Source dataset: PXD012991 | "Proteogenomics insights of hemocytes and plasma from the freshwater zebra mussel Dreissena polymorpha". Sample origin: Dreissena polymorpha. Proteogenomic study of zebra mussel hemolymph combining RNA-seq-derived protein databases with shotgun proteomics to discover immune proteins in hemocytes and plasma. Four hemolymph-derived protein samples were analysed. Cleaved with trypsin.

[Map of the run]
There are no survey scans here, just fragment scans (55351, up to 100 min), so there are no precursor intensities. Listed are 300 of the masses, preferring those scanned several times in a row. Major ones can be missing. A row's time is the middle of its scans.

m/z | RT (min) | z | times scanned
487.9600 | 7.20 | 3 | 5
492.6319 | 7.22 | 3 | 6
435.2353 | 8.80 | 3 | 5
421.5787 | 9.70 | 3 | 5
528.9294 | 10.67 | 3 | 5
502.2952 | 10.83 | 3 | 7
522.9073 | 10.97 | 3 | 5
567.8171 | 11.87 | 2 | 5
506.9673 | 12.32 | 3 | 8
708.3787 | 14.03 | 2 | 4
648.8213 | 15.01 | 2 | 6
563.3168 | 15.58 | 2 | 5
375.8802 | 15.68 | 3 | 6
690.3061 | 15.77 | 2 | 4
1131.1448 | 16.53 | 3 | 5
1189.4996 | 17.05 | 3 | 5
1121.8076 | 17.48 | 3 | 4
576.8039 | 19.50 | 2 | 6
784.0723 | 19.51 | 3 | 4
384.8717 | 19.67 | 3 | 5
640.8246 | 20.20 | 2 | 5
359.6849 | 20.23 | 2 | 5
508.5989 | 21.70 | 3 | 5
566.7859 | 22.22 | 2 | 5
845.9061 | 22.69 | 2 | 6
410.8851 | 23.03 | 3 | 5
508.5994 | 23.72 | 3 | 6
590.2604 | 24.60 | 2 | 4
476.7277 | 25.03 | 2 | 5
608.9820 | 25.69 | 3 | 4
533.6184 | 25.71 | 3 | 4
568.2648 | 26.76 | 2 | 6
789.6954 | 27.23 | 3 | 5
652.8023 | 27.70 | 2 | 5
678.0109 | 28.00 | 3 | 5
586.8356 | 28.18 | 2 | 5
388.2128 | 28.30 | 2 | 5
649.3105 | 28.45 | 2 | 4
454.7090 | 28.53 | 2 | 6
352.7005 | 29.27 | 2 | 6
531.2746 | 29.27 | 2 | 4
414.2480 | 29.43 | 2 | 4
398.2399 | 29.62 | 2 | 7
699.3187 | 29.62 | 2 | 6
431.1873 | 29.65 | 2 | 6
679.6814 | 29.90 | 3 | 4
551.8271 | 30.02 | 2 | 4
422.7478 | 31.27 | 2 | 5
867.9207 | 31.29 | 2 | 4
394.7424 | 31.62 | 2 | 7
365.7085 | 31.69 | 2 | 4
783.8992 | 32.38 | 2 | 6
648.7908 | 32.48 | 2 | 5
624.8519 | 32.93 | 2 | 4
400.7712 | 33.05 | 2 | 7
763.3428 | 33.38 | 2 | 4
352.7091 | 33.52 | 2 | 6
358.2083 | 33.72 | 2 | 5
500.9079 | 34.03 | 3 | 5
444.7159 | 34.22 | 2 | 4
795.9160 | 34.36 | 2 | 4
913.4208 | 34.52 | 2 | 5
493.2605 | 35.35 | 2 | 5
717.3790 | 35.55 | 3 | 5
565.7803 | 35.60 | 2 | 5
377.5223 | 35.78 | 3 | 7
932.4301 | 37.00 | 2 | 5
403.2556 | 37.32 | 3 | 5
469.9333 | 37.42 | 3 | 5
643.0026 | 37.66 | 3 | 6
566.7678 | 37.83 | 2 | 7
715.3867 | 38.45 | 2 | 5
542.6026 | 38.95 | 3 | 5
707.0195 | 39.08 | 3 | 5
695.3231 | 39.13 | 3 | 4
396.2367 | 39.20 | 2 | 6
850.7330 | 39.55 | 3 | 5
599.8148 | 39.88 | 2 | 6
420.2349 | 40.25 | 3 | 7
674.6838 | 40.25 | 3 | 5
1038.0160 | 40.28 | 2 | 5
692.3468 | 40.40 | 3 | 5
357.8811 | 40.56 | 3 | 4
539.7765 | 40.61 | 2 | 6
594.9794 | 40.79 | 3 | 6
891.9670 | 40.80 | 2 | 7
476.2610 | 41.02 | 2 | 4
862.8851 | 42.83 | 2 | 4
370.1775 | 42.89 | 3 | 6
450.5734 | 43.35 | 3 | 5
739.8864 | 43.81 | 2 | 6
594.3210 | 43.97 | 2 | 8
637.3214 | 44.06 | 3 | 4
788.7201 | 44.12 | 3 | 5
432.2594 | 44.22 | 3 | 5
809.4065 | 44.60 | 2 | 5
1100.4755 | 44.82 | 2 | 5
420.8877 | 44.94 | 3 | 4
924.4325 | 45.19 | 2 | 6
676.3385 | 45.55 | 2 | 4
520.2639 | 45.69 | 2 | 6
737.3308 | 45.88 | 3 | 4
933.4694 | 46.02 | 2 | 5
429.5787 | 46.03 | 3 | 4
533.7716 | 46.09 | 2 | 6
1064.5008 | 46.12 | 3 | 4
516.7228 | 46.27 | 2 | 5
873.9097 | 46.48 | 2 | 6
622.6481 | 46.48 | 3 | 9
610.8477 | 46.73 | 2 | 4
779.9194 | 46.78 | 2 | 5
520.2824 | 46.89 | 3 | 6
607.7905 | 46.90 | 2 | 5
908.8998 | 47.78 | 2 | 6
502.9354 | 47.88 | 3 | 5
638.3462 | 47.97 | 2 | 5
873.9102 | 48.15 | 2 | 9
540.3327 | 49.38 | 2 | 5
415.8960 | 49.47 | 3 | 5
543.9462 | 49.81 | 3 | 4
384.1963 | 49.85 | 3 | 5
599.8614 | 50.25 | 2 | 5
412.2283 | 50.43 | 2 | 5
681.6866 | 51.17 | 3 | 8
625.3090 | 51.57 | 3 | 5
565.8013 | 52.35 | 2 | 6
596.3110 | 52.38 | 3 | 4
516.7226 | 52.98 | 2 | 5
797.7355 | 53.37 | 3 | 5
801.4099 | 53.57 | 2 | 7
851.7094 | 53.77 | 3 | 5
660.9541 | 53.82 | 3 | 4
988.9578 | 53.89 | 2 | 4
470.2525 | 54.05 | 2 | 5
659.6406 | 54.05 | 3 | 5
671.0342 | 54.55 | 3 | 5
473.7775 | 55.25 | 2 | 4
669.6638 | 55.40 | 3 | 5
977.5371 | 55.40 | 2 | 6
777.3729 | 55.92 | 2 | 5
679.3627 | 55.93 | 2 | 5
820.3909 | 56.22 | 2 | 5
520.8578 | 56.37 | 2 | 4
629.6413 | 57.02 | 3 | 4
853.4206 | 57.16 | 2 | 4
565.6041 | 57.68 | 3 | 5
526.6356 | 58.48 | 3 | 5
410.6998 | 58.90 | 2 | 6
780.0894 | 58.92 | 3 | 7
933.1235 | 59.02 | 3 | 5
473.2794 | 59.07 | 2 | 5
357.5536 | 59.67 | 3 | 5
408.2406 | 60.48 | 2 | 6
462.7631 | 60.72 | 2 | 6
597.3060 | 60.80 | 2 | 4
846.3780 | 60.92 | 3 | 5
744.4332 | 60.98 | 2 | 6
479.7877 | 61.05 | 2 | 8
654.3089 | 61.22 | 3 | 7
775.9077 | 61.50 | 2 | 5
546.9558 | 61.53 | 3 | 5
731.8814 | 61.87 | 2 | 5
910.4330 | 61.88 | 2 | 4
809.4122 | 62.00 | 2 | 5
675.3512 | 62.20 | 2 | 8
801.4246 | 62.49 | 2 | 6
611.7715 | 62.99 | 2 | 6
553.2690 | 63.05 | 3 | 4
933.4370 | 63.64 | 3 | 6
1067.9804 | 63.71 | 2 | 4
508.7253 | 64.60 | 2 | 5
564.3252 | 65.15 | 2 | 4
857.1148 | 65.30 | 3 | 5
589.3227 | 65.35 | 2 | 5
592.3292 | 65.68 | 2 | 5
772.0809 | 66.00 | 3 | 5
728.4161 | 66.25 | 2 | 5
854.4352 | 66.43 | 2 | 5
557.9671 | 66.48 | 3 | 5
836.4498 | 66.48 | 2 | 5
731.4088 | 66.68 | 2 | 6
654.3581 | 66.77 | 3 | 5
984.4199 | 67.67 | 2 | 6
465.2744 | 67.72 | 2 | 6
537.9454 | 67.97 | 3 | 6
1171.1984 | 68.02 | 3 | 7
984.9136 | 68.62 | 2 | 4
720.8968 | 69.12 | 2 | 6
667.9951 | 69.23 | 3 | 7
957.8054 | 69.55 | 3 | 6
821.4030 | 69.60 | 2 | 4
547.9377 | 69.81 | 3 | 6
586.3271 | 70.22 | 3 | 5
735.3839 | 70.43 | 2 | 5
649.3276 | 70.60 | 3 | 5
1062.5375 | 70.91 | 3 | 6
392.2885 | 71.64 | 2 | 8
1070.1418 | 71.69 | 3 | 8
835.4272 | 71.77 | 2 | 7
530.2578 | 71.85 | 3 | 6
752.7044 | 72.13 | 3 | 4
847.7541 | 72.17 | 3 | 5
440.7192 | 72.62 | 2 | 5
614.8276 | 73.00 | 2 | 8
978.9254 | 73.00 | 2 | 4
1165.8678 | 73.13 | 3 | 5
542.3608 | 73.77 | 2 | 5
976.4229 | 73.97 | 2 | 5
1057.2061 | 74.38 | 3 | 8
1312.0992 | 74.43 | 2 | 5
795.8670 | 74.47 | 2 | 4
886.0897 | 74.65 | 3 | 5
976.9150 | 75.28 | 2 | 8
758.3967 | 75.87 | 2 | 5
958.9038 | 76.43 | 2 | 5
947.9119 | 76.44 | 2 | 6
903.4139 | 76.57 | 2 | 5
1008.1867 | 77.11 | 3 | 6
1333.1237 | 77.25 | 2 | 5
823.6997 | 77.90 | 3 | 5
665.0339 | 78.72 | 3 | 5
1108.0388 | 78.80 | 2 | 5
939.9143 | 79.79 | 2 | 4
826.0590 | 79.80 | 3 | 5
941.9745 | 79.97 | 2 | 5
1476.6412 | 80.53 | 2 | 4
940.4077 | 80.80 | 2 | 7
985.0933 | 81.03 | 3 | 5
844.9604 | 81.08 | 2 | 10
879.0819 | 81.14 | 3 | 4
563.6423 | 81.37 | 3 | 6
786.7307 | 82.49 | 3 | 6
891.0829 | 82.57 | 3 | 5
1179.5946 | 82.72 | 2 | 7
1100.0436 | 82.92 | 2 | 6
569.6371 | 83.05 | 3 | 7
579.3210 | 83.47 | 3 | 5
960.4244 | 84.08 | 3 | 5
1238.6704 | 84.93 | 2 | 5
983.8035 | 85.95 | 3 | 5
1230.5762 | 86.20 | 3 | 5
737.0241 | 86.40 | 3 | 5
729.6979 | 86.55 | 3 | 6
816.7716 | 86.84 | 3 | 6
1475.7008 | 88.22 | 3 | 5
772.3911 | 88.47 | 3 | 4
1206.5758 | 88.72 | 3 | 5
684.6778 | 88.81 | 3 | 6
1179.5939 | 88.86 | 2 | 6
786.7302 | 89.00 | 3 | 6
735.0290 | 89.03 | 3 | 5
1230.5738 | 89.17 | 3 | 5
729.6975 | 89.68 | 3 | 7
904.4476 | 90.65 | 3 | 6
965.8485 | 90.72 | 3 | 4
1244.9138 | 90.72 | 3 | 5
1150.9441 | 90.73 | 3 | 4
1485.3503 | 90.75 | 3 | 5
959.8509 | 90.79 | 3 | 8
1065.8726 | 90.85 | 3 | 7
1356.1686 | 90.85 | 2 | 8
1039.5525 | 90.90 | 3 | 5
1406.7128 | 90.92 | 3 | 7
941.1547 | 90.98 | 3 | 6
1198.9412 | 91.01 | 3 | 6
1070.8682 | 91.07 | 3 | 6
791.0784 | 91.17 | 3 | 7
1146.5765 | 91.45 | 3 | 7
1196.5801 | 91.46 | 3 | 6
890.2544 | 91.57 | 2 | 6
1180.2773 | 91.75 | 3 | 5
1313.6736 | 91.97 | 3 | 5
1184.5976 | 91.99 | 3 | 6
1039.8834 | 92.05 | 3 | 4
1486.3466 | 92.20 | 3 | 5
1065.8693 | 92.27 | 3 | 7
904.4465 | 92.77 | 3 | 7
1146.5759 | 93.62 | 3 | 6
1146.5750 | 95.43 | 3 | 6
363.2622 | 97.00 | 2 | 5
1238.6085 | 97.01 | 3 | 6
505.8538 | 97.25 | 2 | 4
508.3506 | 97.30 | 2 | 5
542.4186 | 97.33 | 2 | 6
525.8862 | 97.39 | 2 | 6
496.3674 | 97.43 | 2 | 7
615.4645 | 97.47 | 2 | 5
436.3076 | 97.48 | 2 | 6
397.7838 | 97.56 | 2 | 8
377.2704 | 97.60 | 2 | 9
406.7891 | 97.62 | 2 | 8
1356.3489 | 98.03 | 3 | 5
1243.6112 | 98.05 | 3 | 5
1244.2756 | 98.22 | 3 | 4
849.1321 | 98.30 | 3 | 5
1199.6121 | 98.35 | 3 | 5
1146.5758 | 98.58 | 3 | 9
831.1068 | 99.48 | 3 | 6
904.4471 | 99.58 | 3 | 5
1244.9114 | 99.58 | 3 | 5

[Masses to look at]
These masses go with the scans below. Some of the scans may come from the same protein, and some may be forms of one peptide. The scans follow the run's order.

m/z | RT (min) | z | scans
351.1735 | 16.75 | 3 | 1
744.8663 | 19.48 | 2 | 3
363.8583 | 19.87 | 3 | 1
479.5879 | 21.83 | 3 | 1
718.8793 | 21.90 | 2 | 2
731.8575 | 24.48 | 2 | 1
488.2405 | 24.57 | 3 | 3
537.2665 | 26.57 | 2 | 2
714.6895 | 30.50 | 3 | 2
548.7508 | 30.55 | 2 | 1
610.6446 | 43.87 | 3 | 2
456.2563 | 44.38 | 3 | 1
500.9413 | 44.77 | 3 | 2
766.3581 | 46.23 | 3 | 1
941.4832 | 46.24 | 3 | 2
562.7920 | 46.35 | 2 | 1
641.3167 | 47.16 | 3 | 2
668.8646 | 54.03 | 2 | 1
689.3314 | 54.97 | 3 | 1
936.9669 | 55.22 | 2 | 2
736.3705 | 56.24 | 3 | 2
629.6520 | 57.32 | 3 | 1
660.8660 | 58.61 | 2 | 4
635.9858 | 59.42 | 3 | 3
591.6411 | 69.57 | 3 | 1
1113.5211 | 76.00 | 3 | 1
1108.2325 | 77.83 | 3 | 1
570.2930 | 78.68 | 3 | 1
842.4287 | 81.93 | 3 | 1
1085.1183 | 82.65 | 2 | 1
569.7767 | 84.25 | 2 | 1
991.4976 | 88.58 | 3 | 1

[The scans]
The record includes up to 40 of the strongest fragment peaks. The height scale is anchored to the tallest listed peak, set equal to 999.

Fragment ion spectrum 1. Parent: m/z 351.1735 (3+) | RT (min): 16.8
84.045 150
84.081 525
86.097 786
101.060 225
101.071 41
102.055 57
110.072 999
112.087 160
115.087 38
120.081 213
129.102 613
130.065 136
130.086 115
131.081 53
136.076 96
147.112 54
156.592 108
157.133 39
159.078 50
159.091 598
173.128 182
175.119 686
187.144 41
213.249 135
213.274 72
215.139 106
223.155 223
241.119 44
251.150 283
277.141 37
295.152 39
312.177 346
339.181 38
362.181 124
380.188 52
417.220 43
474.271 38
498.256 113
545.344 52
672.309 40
Ranking:
1) HLESSWHR, 99%
Peak labels: E-H2O immonium at 84.045, L/I immonium at 86.097, E immonium at 102.055, H immonium at 110.072, R-NH3 immonium at 112.087, y2^2 at 156.592, W immonium at 159.091, y1 at 175.119, a2 at 223.155, y3-NH3^2 at 241.119, b2 at 251.150, y2-NH3 at 295.152, y2 at 312.177, b3-H2O at 362.181, b3 at 380.188, y3 at 498.256

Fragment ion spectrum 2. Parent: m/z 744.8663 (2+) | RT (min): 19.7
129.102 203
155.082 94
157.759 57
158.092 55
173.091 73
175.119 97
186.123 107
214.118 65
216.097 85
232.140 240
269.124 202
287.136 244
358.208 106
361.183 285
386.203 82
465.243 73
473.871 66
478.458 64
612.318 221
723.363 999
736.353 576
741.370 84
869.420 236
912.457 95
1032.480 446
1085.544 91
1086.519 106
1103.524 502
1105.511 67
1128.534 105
Ranking:
1) ATNVAYQEHNVSR, 99%
Peak labels: b2-H2O at 155.082, y1-NH3 at 158.092, b2 at 173.091, y1 at 175.119, NV-CO internal at 186.123, NV internal at 214.118, TN internal at 216.097, b3-H2O at 269.124, b3 at 287.136, a4 at 358.208, b4 at 386.203, y5 at 612.318, y6-H2O at 723.363, parent-NH3^2 at 736.353, y6 at 741.370, y7 at 869.420, y8 at 1032.480, y9 at 1103.524

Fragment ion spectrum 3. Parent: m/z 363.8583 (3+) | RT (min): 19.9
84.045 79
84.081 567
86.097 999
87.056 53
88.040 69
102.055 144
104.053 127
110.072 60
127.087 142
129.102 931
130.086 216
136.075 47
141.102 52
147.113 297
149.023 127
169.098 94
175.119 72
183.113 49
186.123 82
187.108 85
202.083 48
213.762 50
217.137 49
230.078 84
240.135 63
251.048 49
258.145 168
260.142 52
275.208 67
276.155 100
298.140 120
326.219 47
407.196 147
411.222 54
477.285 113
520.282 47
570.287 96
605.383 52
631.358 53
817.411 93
Ranking:
1) SGKPAELMEK, 99%
Peak labels: E-H2O immonium at 84.045, K-NH3 immonium at 84.081, L/I immonium at 86.097, E immonium at 102.055, M immonium at 104.053, y1-H2O at 129.102, y1-NH3 at 130.086, y1 at 147.113, y2-H2O at 258.145, y2 at 276.155, PAE internal at 298.140, y3 at 407.196, PAEL internal at 411.222, y4 at 520.282, b6 at 570.287, y7 at 817.411

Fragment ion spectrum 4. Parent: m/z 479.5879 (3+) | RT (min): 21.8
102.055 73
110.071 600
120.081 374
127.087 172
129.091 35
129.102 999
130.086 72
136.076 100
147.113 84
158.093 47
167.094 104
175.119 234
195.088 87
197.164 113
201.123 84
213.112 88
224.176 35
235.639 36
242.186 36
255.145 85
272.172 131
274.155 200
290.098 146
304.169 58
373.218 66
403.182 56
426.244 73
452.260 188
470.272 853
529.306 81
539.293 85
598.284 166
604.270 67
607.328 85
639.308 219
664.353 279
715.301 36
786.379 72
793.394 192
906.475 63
Ranking:
1) KLSSDLEGHPTPR, 99%
Peak labels: E immonium at 102.055, H immonium at 110.071, y1-NH3 at 158.093, GH-CO internal at 167.094, y1 at 175.119, GH internal at 195.088, LS internal at 201.123, b2-H2O at 224.176, y4^2 at 235.639, b2 at 242.186, y2-NH3 at 255.145, y2 at 272.172, SSD internal at 290.098, y5^2 at 304.169, y3 at 373.218, LSSD internal at 403.182, y4-H2O at 452.260, y4 at 470.272, y11^2 at 598.284, y5 at 607.328, y6 at 664.353, y7 at 793.394, y8 at 906.475

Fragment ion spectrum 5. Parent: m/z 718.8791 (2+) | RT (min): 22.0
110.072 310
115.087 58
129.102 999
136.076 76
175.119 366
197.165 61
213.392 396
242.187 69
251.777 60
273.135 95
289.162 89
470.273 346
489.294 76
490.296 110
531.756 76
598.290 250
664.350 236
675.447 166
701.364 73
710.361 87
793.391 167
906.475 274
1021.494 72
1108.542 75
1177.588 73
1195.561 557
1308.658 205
The same neutral mass as scan 4, at another charge and at about the same time. Recurring here: scan 4's b2, y1, y4, y6, y7, y8 and y11^2.
Ranking:
1) KLSSDLEGHPTPR, 99%
Peak labels: H immonium at 110.072, y1 at 175.119, b2 at 242.187, y4 at 470.273, y11^2 at 598.290, y6 at 664.350, parent-NH3^2 at 710.361, y7 at 793.391, y8 at 906.475, y9 at 1021.494, y10 at 1108.542, y11 at 1195.561, y12 at 1308.658

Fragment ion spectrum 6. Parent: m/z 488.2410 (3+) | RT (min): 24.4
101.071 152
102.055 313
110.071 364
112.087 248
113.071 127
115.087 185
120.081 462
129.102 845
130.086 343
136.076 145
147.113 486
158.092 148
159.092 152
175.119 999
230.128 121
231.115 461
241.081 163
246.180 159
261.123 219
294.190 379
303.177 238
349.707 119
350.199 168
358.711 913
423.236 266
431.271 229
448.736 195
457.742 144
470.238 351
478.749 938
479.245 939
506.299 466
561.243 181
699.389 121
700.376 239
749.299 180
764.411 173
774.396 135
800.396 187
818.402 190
Ranking:
1) QFGTSNQGHPYVK, 90%
Peak labels: a1 at 101.071, H immonium at 110.071, F immonium at 120.081, y1-H2O at 129.102, y1-NH3 at 130.086, Y immonium at 136.076, y1 at 147.113, y2 at 246.180, y4 at 506.299, y6 at 700.376

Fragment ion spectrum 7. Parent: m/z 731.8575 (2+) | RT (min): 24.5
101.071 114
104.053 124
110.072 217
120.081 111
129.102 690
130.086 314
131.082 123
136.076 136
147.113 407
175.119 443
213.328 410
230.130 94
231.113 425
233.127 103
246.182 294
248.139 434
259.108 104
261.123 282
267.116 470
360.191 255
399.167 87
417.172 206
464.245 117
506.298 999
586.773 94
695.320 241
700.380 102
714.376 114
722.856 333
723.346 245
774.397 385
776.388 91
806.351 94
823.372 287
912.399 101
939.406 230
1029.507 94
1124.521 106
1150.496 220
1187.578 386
Same neutral mass as scan 6, in a different charge state and at about the same time. The peaks in common include that scan's y1, y2, y4 and y6.
Ranking:
1) QFGTSNQGHPYVK, 99%
Peak labels: a1 at 101.071, H immonium at 110.072, F immonium at 120.081, y1-H2O at 129.102, y1-NH3 at 130.086, Y immonium at 136.076, y1 at 147.113, PY-CO internal at 233.127, y2 at 246.182, a2 at 248.139, b2-NH3 at 259.108, PY internal at 261.123, PYV internal at 360.191, b4-NH3 at 417.172, y4 at 506.298, y6 at 700.380, parent-H2O^2 at 722.856, parent-NH3^2 at 723.346, b9-H2O at 939.406, y9 at 1029.507, y11 at 1187.578

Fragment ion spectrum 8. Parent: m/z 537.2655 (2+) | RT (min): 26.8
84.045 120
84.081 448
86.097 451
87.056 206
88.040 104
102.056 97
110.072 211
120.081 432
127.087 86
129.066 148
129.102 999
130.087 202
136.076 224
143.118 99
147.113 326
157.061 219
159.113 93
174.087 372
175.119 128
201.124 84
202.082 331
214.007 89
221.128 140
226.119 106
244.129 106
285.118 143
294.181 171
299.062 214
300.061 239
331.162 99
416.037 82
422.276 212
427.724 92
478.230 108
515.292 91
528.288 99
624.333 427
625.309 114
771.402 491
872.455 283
Ranking:
1) NSTFSDKFK, 99%
Peak labels: K-NH3 immonium at 84.081, a1 at 87.056, D immonium at 88.040, F immonium at 120.081, y1-H2O at 129.102, y1-NH3 at 130.087, y1 at 147.113, a2 at 174.087, b2 at 202.082, DK internal at 244.129, b3-H2O at 285.118, y2 at 294.181, SDK internal at 331.162, y3 at 422.276, y7-H2O^2 at 427.724, FSDK internal at 478.230, y5 at 624.333, y6 at 771.402, y7 at 872.455

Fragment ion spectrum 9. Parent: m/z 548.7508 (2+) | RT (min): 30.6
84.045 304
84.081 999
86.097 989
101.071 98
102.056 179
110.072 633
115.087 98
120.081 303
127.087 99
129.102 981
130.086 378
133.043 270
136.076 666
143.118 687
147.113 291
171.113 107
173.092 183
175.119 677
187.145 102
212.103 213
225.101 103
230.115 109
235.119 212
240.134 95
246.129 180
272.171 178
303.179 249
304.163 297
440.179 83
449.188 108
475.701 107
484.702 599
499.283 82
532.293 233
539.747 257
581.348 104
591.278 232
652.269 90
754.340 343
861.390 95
Ranking: no confident match

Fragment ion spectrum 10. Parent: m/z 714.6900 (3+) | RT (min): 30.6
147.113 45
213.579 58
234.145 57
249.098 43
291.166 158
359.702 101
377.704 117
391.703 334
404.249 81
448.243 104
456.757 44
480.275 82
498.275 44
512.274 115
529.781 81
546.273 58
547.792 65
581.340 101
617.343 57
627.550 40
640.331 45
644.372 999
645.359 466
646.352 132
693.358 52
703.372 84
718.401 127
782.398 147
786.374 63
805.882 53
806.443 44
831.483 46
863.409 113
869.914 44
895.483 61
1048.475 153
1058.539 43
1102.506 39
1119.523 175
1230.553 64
Ranking:
1) M(+15.99)REIVHIQAGQC(+57.02)GNQIGSK, 99%
Peak labels: y1 at 147.113, y2 at 234.145, y3 at 291.166, b6^2 at 391.703, y4 at 404.249, b7^2 at 448.243, b8^2 at 512.274, b4 at 546.273, b9^2 at 547.792, b5-CH4SO at 581.340, b11^2 at 640.331, y6 at 646.352, parent-CH4SO^3 at 693.358, y7 at 703.372, b6-CH4SO at 718.401, b6 at 782.398, b14^2 at 805.882, b7-CH4SO at 831.483, y8 at 863.409, b15^2 at 869.914, b7 at 895.483, y10 at 1048.475, y11-NH3 at 1102.506, y11 at 1119.523, y12-NH3 at 1230.553

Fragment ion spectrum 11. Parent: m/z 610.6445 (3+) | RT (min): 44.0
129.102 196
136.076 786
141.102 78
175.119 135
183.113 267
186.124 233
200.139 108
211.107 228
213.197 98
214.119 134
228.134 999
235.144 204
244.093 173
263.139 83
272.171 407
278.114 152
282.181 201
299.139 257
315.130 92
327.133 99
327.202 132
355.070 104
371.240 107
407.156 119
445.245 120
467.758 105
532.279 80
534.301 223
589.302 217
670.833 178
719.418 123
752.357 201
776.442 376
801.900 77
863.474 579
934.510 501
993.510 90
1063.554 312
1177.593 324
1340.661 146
Ranking:
1) INVYYNEASGGKYVPR, 99%
Peak labels: Y immonium at 136.076, y1 at 175.119, y3^2 at 186.124, a2 at 200.139, b2-NH3 at 211.107, NV internal at 214.119, b2 at 228.134, VY-CO internal at 235.144, NE internal at 244.093, VY internal at 263.139, y2 at 272.171, YN internal at 278.114, YY-CO internal at 299.139, NEA internal at 315.130, YY internal at 327.133, b3 at 327.202, y3 at 371.240, YNE internal at 407.156, y9^2 at 467.758, y10^2 at 532.279, y4 at 534.301, y11^2 at 589.302, y12^2 at 670.833, y6 at 719.418, y13^2 at 752.357, y7 at 776.442, y14^2 at 801.900, y8 at 863.474, y9 at 934.510, y10 at 1063.554, y11 at 1177.593, y12 at 1340.661

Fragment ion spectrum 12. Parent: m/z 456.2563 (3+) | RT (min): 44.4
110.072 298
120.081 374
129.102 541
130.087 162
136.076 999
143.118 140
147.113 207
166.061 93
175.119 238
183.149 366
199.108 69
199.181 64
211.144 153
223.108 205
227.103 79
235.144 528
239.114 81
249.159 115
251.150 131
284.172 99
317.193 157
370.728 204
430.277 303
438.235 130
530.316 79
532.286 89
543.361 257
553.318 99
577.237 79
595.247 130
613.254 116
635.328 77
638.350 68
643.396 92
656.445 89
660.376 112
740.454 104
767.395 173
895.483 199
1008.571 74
Ranking:
1) THDGTTPLILAAR as its M+1 isotope, 99%
Peak labels: H immonium at 110.072, y1 at 175.119, b2 at 239.114, y3 at 317.193, y4 at 430.277, y5 at 543.361, b6-H2O at 595.247, b6 at 613.254, y6 at 656.445

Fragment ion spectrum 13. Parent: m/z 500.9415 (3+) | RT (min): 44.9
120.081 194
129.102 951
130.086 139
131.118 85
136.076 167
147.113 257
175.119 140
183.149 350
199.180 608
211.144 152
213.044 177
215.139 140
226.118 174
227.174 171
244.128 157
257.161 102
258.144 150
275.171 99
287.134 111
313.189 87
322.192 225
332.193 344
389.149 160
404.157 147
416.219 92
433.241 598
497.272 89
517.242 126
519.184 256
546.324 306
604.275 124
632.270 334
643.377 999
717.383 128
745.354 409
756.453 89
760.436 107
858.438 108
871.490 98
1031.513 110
Ranking:
1) ILDKC(+57.02)DLPLTGQK, 99%
Peak labels: y1-H2O at 129.102, y1-NH3 at 130.086, y1 at 147.113, LP-CO internal at 183.149, a2 at 199.180, LP internal at 211.144, LT internal at 215.139, b2 at 227.174, DK internal at 244.128, y2-H2O at 257.161, y2-NH3 at 258.144, y2 at 275.171, TGQ internal at 287.134, y6-H2O^2 at 313.189, y6^2 at 322.192, y3 at 332.193, C(+57.02)DL internal at 389.149, DKC(+57.02) internal at 404.157, y4 at 433.241, PLTGQ internal at 497.272, LDKC(+57.02) internal at 517.242, DKC(+57.02)D internal at 519.184, y5 at 546.324, y6 at 643.377, b6 at 745.354, b7 at 858.438, y8 at 871.490, y9 at 1031.513

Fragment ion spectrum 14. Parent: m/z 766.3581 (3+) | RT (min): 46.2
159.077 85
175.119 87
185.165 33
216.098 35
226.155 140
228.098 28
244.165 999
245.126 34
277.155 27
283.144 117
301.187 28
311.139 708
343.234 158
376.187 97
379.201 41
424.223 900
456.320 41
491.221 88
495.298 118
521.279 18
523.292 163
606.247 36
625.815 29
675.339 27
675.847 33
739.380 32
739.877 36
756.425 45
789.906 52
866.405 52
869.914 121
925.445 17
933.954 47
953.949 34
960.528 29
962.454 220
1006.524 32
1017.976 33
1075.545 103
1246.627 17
Ranking:
1) TGSQGQC(+57.02)TQVRVEFIDDSNR, 99%
Peak labels: b2 at 159.077, y1 at 175.119, b3-H2O at 228.098, y3 at 376.187, y4 at 491.221, y5 at 606.247, y10^2 at 625.815, y11^2 at 675.339, y12^2 at 739.380, y12^2 M+1 at 739.877, y13^2 at 789.906, y7 at 866.405, y14^2 at 869.914, y15-NH3^2 at 925.445, y15^2 at 933.954, y16-NH3^2 at 953.949, y16^2 at 962.454, y17-NH3^2 at 1017.976

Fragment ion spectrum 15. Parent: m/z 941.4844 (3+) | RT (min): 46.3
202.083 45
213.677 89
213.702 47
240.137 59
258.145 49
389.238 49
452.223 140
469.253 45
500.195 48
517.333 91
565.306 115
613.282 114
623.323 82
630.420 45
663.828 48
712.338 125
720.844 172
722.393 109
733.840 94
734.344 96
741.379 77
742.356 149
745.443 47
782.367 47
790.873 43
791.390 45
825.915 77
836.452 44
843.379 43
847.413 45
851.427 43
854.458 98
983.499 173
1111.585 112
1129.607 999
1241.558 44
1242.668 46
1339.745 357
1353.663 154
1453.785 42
Ranking: none found

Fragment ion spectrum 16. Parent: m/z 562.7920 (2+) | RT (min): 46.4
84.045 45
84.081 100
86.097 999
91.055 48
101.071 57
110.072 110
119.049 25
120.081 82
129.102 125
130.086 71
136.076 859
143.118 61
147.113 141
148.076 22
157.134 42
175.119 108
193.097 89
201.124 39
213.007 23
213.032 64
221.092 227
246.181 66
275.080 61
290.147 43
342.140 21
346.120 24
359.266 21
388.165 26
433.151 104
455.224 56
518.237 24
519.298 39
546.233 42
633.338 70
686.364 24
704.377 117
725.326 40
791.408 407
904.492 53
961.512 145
Ranking:
1) YGISANC(+57.02)IVK, 99%
Peak labels: K-NH3 immonium at 84.081, L/I immonium at 86.097, y1-H2O at 129.102, y1-NH3 at 130.086, Y immonium at 136.076, y1 at 147.113, a2 at 193.097, IS internal at 201.124, b2 at 221.092, y2 at 246.181, NC(+57.02) internal at 275.080, ANC(+57.02) internal at 346.120, y3 at 359.266, NC(+57.02)I internal at 388.165, SANC(+57.02) internal at 433.151, y4 at 519.298, y5 at 633.338, y6 at 704.377, y7 at 791.408, y8 at 904.492, y9 at 961.512

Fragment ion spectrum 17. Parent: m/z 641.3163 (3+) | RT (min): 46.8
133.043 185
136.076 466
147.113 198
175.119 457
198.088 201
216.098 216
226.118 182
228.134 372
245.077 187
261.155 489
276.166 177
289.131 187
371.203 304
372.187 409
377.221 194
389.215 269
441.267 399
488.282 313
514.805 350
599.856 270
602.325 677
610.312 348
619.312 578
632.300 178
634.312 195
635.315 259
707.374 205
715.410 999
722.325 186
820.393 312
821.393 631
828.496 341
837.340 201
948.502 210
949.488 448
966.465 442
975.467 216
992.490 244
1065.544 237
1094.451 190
Ranking:
1) MSM(+15.99)KEVDEQLLNVQNK, 35%
2) MSM(+15.99)KEVDEQILNVQNK, 35%
3) M(+15.99)SMKEVDEQLLNVQNK, 30%
Peak labels (first sequence): y1 at 147.113, y2 at 261.155, y3-H2O at 371.203, y3-NH3 at 372.187, y3 at 389.215, y4 at 488.282, y5 at 602.325, parent-H2O^3 at 635.315, y6 at 715.410, b6 at 722.325, y7 at 828.496, b7 at 837.340, b9 at 1094.451

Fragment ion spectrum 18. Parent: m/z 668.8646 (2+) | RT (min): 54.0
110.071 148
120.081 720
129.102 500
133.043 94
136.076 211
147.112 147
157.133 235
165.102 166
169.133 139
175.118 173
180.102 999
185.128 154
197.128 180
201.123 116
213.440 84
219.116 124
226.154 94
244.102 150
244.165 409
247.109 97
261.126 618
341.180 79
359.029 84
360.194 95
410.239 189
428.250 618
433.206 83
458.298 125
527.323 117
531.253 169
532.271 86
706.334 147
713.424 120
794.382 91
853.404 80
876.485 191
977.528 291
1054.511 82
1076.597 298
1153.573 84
Ranking:
1) IM(+15.99)VTYSVVPSPK, 99%
Peak labels: y1-H2O at 129.102, Y immonium at 136.076, y1 at 147.112, b2-CH4SO at 197.128, y2-H2O at 226.154, y2 at 244.165, b2 at 261.126, b3 at 360.194, y4-H2O at 410.239, y4 at 428.250, y5 at 527.323, y7 at 713.424, y8 at 876.485, y9 at 977.528, y10 at 1076.597

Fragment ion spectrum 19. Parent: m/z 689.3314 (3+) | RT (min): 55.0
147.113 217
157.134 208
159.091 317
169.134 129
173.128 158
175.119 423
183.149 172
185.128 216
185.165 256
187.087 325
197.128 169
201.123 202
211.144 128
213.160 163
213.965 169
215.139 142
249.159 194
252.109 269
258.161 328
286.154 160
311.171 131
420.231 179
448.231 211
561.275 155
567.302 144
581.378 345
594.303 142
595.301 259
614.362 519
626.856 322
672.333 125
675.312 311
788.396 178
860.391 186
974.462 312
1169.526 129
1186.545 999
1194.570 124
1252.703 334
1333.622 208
Ranking:
1) VWPVNHFPDGEINNASNR, 90%
Peak labels: W immonium at 159.091, y1 at 175.119, a2 at 258.161, b2 at 286.154, PVN internal at 311.171, PVNH internal at 448.231, y5 at 561.275, PVNHF internal at 595.301, y6 at 675.312, y7 at 788.396, y9 at 974.462, y11-NH3 at 1169.526, y11 at 1186.545, y12 at 1333.622

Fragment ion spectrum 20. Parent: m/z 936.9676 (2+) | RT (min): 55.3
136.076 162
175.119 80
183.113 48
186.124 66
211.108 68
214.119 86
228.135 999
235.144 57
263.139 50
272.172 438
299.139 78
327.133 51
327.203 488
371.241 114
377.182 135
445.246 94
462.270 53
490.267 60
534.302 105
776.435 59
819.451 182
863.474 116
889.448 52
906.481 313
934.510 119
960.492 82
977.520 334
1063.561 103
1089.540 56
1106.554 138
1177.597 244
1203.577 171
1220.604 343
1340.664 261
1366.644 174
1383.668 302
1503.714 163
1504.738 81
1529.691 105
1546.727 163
Compared with scan 11, this peptide measures about 43.01 Da heavier. Recurring here: scan 11's b2, b3, y1, y2, y3 and y4. Shifted by that mass: that scan's y7 to 819.451, y8 to 906.481, y9 to 977.520, y10 to 1106.554, y11 to 1220.604.
Ranking:
1) INVYYNEASGGK(+43.01)YVPR, 90%
Peak labels: Y immonium at 136.076, y1 at 175.119, NV-CO internal at 186.124, b2-NH3 at 211.108, NV internal at 214.119, b2 at 228.135, VY-CO internal at 235.144, VY internal at 263.139, y2 at 272.172, YY-CO internal at 299.139, YY internal at 327.133, b3 at 327.203, y3 at 371.241, NVY internal at 377.182, a4 at 462.270, b4 at 490.267, y4 at 534.302, y7 at 819.451, y8-NH3 at 889.448, y8 at 906.481, y9-NH3 at 960.492, y9 at 977.520, y10-NH3 at 1089.540, y10 at 1106.554, y11-NH3 at 1203.577, y11 at 1220.604, y12-NH3 at 1366.644, y12 at 1383.668, y13-NH3 at 1529.691, y13 at 1546.727

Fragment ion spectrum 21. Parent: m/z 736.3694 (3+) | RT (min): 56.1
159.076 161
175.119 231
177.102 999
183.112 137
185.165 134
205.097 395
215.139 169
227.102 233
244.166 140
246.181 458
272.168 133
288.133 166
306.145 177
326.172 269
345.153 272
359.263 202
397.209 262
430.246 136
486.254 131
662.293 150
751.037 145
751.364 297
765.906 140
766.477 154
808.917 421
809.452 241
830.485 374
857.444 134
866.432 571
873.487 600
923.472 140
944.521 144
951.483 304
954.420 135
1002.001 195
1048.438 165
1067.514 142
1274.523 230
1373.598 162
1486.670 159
Ranking:
1) GFTGIDSGYERPENPEVIVK, 90%
Peak labels: TG internal at 159.076, a2 at 177.102, b2 at 205.097, PE internal at 227.102, y2 at 246.181, b3-H2O at 288.133, b3 at 306.145, PEV internal at 326.172, b4-H2O at 345.153, y3 at 359.263, y14^2 at 808.917, y15^2 at 866.432, y17^2 at 951.483, y18^2 at 1002.001

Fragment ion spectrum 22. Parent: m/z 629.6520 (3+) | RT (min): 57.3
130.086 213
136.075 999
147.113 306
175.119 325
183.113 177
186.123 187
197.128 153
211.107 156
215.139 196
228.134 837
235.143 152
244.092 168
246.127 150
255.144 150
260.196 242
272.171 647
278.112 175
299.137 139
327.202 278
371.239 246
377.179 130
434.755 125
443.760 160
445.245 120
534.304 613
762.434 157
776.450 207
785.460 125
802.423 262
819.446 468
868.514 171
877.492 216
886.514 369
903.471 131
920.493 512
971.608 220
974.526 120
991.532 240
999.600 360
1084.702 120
Against scan 11, this peptide measures about 57.02 Da heavier. The peaks in common include scan 11's b2, b3, y1, y2, y3, y3^2 and y4. Shifted by that mass: that scan's y8 to 920.493, y9 to 991.532.
Ranking:
1) INVYYNEASGGK(+57.02)YVPR, 70%
Peak labels: Y immonium at 136.075, y1 at 175.119, y3^2 at 186.123, VP internal at 197.128, b2-NH3 at 211.107, b2 at 228.134, NE internal at 244.092, y2-NH3 at 255.144, y2 at 272.171, YN internal at 278.112, b3 at 327.202, y3 at 371.239, NVY internal at 377.179, y4 at 534.304, y8-NH3 at 903.471, y8 at 920.493, y9 at 991.532

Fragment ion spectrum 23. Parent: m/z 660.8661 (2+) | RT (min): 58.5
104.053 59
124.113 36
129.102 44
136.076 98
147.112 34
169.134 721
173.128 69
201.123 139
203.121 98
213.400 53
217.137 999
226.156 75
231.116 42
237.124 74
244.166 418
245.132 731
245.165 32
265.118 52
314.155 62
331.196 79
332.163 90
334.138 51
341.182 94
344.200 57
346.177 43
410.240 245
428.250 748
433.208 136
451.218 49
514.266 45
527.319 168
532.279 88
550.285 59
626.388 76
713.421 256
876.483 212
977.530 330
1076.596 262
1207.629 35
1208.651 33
Compared with scan 18, this peptide measures about 16.00 Da lighter. Shared peaks include that scan's y1, y2, y4, y5, y7, y8, y9 and y10. Moved by the same mass: scan 18's b2 to 245.132, b3 to 344.200.
Ranking:
1) IMVTYSVVPSPK, 99%
Peak labels: M immonium at 104.053, y1-H2O at 129.102, Y immonium at 136.076, y1 at 147.112, VT-CO internal at 173.128, VT internal at 201.123, MV-CO internal at 203.121, a2 at 217.137, y2-H2O at 226.156, MV internal at 231.116, TY-CO internal at 237.124, y2 at 244.166, b2 at 245.132, TY internal at 265.118, MVT-H2O internal at 314.155, y3 at 331.196, MVT internal at 332.163, b3 at 344.200, y4-H2O at 410.240, y4 at 428.250, VTYS internal at 451.218, y5 at 527.319, y6 at 626.388, y7 at 713.421, y8 at 876.483, y9 at 977.530, y10 at 1076.596, y11 at 1207.629

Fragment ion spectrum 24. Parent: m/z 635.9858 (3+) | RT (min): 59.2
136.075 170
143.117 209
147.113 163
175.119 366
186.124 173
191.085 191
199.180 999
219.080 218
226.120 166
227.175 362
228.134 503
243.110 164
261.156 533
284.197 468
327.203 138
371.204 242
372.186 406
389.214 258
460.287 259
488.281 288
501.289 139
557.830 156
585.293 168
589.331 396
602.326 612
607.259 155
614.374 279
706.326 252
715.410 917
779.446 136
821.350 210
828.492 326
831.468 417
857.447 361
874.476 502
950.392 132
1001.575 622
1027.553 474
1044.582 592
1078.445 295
Ranking:
1) MSMKEVDEQLLNVQNK, 50%
2) MSMKEVDEQILNVQNK, 50%
Peak labels (first sequence): y1 at 147.113, a2 at 191.085, b2 at 219.080, y2 at 261.156, LNV internal at 327.203, y3-H2O at 371.204, y3-NH3 at 372.186, y3 at 389.214, y4 at 488.281, y5-NH3 at 585.293, y5 at 602.326, b5 at 607.259, b6 at 706.326, y6 at 715.410, b7 at 821.350, y7 at 828.492, b8 at 950.392, b9 at 1078.445

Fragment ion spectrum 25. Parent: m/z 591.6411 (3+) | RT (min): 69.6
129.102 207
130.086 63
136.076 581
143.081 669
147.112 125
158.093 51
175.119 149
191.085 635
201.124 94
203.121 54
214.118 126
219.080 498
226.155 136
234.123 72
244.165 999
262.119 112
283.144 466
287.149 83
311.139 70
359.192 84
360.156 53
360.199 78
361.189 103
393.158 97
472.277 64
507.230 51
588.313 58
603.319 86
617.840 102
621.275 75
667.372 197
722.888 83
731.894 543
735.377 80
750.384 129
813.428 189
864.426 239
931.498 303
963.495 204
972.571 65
Ranking:
1) FYEVFRPVFVENAR, 99%
Peak labels: Y immonium at 136.076, y1-NH3 at 158.093, y1 at 175.119, a2 at 283.144, b2 at 311.139, y6-H2O^2 at 359.192, y3 at 360.199, y5 at 588.313, y10^2 at 617.840, y11^2 at 667.372, y12-H2O^2 at 722.888, y12^2 at 731.894, y6 at 735.377, y13^2 at 813.428, y8 at 931.498
Probably mixed in: SMVNFMLDPK [z=2] - y1 at 147.112, b2 at 219.080, y2 at 244.165, y4 at 472.277, y5 at 603.319, y6 at 750.384, y7 at 864.426, y8 at 963.495

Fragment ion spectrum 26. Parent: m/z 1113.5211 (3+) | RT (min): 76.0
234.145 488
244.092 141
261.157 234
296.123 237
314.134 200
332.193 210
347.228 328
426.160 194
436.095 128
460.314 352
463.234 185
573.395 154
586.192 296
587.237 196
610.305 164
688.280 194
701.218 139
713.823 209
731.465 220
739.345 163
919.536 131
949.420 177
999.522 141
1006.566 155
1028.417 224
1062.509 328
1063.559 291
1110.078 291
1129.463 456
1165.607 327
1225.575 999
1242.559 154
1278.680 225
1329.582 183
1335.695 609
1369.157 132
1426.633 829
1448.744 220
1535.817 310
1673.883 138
Ranking:
1) EAENC(+57.02)DC(+57.02)LQGFQLTHSLGGGTGSGMGTLLISK, 90%
Peak labels: y2 at 234.145, EN internal at 244.092, y3 at 347.228, b4-H2O at 426.160, C(+57.02)DC(+57.02) internal at 436.095, y4 at 460.314, y5 at 573.395, b5-H2O at 586.192, b6-H2O at 701.218, y7 at 731.465, y9 at 919.536, y21-NH3^2 at 999.522, y10 at 1006.566, y23^2 at 1110.078, y24-NH3^2 at 1165.607, y14 at 1278.680, y15 at 1335.695, y17 at 1535.817
Probably mixed in: KSDLFQDDLYPDTASDTPSLTC(+57.02)EEFMAGGK [z=3] - y3 at 261.157, y4 at 332.193, y5 at 463.234, y6 at 610.305, y7 at 739.345, y9 at 1028.417, b9 at 1062.509, y10 at 1129.463, b10 at 1225.575, y12 at 1329.582, y13 at 1426.633

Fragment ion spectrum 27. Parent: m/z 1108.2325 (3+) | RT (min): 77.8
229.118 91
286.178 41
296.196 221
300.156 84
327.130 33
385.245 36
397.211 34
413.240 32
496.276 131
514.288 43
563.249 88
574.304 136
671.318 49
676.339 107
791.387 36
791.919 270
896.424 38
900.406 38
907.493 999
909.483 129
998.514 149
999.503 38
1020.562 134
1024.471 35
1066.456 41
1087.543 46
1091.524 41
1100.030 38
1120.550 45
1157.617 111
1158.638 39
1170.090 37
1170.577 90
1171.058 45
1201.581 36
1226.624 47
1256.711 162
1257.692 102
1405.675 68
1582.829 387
Ranking:
1) VTIAEVEEIVEDGQIDPNDVHIPHVYVHR, 90%
Peak labels: EV internal at 229.118, TIA internal at 286.178, b3-H2O at 296.196, AEV internal at 300.156, DPN internal at 327.130, b4 at 385.245, y6-NH3^2 at 397.211, IAEV internal at 413.240, b5-H2O at 496.276, b5 at 514.288, PNDVHI internal at 676.339, y13^2 at 791.919, y7 at 907.493, y17^2 at 998.514, y19^2 at 1120.550, y20^2 at 1170.090, y21^2 at 1226.624, y10 at 1256.711, y13 at 1582.829

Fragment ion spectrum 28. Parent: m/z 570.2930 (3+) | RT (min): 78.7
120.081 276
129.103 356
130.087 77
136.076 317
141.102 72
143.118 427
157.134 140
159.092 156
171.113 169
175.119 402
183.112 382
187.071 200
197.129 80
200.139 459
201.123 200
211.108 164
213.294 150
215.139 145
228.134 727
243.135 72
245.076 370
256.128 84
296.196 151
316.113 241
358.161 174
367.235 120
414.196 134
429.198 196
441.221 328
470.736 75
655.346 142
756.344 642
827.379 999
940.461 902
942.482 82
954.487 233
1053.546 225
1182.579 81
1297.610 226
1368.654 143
Ranking:
1) INLADEILAWEHER, 99%
Peak labels: W immonium at 159.092, y1 at 175.119, AD internal at 187.071, a2 at 200.139, b2-NH3 at 211.108, EI-CO internal at 215.139, b2 at 228.134, EI internal at 243.135, DE internal at 245.076, ADE internal at 316.113, DEI internal at 358.161, y6^2 at 414.196, LADE internal at 429.198, y3 at 441.221, y7^2 at 470.736, y5 at 756.344, y6 at 827.379, y7 at 940.461, y8 at 1053.546, y9 at 1182.579, y10 at 1297.610, y11 at 1368.654

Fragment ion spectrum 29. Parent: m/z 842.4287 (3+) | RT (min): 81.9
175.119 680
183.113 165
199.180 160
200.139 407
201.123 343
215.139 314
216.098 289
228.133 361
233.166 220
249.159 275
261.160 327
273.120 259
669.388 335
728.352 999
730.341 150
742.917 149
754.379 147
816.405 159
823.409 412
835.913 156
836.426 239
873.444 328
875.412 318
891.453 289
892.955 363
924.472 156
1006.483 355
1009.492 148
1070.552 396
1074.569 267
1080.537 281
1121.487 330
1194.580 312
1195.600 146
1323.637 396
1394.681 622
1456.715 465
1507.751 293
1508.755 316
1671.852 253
Ranking:
1) GTNLENILYLAENEKLC(+57.02)EFVR, 99%
Peak labels: y1 at 175.119, b3 at 273.120, y12^2 at 754.379, y6 at 823.409, y13^2 at 835.913, parent-H2O^3 at 836.426, y17^2 at 1070.552, y8 at 1080.537, y9 at 1194.580, y10 at 1323.637, y11 at 1394.681, y12 at 1507.751, y12 M+1 at 1508.755

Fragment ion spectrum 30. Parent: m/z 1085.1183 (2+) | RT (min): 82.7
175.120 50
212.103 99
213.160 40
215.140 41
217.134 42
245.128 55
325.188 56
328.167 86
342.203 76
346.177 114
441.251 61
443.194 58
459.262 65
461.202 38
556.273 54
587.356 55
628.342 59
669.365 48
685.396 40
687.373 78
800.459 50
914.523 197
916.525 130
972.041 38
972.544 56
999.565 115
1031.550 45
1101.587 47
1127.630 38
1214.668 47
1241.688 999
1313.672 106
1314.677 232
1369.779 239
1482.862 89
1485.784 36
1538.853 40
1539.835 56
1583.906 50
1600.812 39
Ranking:
1) IIDPFTLKPLDAATILSNAR, 90%
Peak labels: y1 at 175.120, TL internal at 215.140, PF-CO internal at 217.134, PF internal at 245.128, PFT-H2O internal at 328.167, b3 at 342.203, PFT internal at 346.177, PFTL internal at 459.262, DPFT internal at 461.202, PFTLK internal at 587.356, b6-H2O at 669.365, y13^2 at 685.396, b6 at 687.373, b7 at 800.459, y17^2 at 914.523, y9 at 916.525, y18^2 at 972.041, y18^2 M+1 at 972.544, y10 at 1031.550, y12 at 1241.688, y13 at 1369.779, y14 at 1482.862, y15 at 1583.906

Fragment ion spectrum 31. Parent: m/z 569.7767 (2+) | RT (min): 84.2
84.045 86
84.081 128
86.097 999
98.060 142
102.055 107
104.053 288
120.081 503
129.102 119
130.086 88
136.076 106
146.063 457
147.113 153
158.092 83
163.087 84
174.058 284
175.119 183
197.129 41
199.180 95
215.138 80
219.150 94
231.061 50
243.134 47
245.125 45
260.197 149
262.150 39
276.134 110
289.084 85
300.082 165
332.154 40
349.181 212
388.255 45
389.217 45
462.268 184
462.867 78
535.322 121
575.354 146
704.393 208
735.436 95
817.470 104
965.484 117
Ranking:
1) (+42.01)-MDDSLFQLK, 99%
Peak labels: Q-NH3 immonium at 84.045, K-NH3 immonium at 84.081, L/I immonium at 86.097, M immonium at 104.053, F immonium at 120.081, y1-H2O at 129.102, y1-NH3 at 130.086, a1 at 146.063, y1 at 147.113, b1 at 174.058, DD internal at 231.061, y2 at 260.197, FQ internal at 276.134, b2 at 289.084, y3 at 388.255, LFQ internal at 389.217, y4 at 535.322, y6 at 735.436, y8 at 965.484
Probably mixed in: FVGTDEGALIEILSSR [z=3] - y1 at 175.119, y2 at 262.150, y3 at 349.181, y4 at 462.268, y6 at 704.393, y7 at 817.470

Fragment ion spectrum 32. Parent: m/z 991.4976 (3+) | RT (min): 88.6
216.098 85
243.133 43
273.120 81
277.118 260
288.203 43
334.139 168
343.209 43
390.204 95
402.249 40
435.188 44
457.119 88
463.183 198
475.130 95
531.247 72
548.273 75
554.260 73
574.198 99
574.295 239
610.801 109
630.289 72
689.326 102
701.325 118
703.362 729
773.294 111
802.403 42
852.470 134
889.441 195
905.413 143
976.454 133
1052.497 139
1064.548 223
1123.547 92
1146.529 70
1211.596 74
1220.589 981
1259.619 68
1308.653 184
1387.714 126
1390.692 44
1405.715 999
Ranking:
1) TTISFALEEYLVSQGIPAYSLDGDNIR, 90%
Peak labels: SQG internal at 273.120, y2 at 288.203, y3 at 402.249, y5 at 574.295, y11^2 at 610.801, y6 at 689.326, y7 at 802.403, y8 at 889.441, y9 at 1052.497, y10 at 1123.547, y11 at 1220.589, y13 at 1390.692
Probably mixed in: GEFELPPFPDFGTWTIK [z=2] - b3 at 334.139, b4 at 463.183, y9 at 1064.548, y12 at 1405.715

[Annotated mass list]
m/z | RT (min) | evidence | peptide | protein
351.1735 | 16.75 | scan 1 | HLESSWHR | Matrin-type domain-containing protein (A0A9D4FKS7)
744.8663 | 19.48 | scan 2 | ATNVAYQEHNVSR | Uncharacterized protein (A0A9D4LU75)
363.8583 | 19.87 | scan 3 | SGKPAELMEK | transketolase (A0A9D4JSG3)
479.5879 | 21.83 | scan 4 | KLSSDLEGHPTPR | transketolase (A0A9D4JSG3)
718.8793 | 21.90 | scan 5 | KLSSDLEGHPTPR | transketolase (A0A9D4JSG3)
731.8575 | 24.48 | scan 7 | QFGTSNQGHPYVK | Uncharacterized protein (A0A9D4LU75)
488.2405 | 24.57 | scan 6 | QFGTSNQGHPYVK | Uncharacterized protein (A0A9D4LU75)
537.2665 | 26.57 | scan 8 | NSTFSDKFK | transketolase (A0A9D4JSG3)
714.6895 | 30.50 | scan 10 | M(+15.99)REIVHIQAGQC(+57.02)GNQIGSK | a variant or close relative of Tubulin beta chain (A0A9D4K8G6)
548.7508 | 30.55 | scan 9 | unknown | -
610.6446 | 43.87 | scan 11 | INVYYNEASGGKYVPR | a variant or close relative of Tubulin beta chain (A0A9D4K8G6)
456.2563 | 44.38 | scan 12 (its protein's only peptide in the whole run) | THDGTTPLILAAR as its M+1 isotope | Notch (A0A9D4J188) (rests on one peptide)
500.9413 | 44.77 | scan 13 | ILDKC(+57.02)DLPLTGQK | Uncharacterized protein (A0A9D4KX91)
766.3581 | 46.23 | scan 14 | TGSQGQC(+57.02)TQVRVEFIDDSNR | Small ribosomal subunit protein eS28 (A0A9D3Y9P8)
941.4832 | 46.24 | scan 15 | unknown | -
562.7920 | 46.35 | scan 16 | YGISANC(+57.02)IVK | transketolase (A0A9D4JSG3)
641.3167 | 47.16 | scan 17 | MSM(+15.99)KEVDEQLLNVQNK (site uncertain) | Tubulin beta chain (A0A9D4K8G6)
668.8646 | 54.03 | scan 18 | IM(+15.99)VTYSVVPSPK | Tubulin beta chain (A0A9D4K8G6)
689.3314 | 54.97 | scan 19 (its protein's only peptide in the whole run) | VWPVNHFPDGEINNASNR | Protein SSUH2 homolog (A0A9D4GND5) (rests on one peptide)
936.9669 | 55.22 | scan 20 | INVYYNEASGGK(+43.01)YVPR | a variant or close relative of Tubulin beta chain (A0A9D4K8G6)
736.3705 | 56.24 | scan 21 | GFTGIDSGYERPENPEVIVK | Uncharacterized protein (A0A9D4LU75)
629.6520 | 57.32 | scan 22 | INVYYNEASGGK(+57.02)YVPR (uncertain) | a variant or close relative of Tubulin beta chain (A0A9D4K8G6), if the peptide is right
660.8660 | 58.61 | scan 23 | IMVTYSVVPSPK | Tubulin beta chain (A0A9D4K8G6)
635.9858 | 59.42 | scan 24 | MSMKEVDEQLLNVQNK (I or L uncertain) | Tubulin beta chain (A0A9D4K8G6)
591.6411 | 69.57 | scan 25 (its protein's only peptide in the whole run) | FYEVFRPVFVENAR | DnaJ homolog subfamily C member 2 (A0A9D4MQJ7) (rests on one peptide)
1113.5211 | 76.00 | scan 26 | EAENC(+57.02)DC(+57.02)LQGFQLTHSLGGGTGSGMGTLLISK | a variant or close relative of Tubulin beta chain (A0A9D4K8G6)
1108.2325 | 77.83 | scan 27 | VTIAEVEEIVEDGQIDPNDVHIPHVYVHR | Uncharacterized protein (A0A9D4KX91)
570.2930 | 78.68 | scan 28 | INLADEILAWEHER | BOS complex subunit NCLN (A0A9D4QNA9)
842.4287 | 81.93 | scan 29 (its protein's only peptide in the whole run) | GTNLENILYLAENEKLC(+57.02)EFVR | Uncharacterized protein (A0A9D3YR33) (rests on one peptide)
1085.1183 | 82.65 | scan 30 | IIDPFTLKPLDAATILSNAR | transketolase (A0A9D4JSG3)
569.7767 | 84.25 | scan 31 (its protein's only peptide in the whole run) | (+42.01)-MDDSLFQLK | Chromatin-modifying protein 1a (A0A9D4EBF7) (rests on one peptide)
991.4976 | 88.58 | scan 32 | TTISFALEEYLVSQGIPAYSLDGDNIR | Uncharacterized protein (A0A9D4LU75)

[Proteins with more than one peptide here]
- Scans 2, 6, 7, 21 and 32: 4 peptides of Uncharacterized protein (DPMN_027140, A0A9D4LU75). These scans cover residues 8-20, 49-75, 167-186 and 338-350 of its 607 residues.
- Scans 3, 4, 5, 8, 16 and 30: 5 peptides of transketolase (DPMN_120763, A0A9D4JSG3). These scans cover residues 102-114, 348-356, 535-554 and 599-618 of its 625 residues.
- Scans 10, 11, 17, 18, 20, 23, 24 and 26: 5 peptides of Tubulin beta chain (DPMN_108111, A0A9D4K8G6) or of its close relatives. Scan 22 may belong here too.
- Scans 13 and 27: 2 peptides of Uncharacterized protein (DPMN_089938, A0A9D4KX91). These scans cover residues 7-35 and 216-228 of its 285 residues.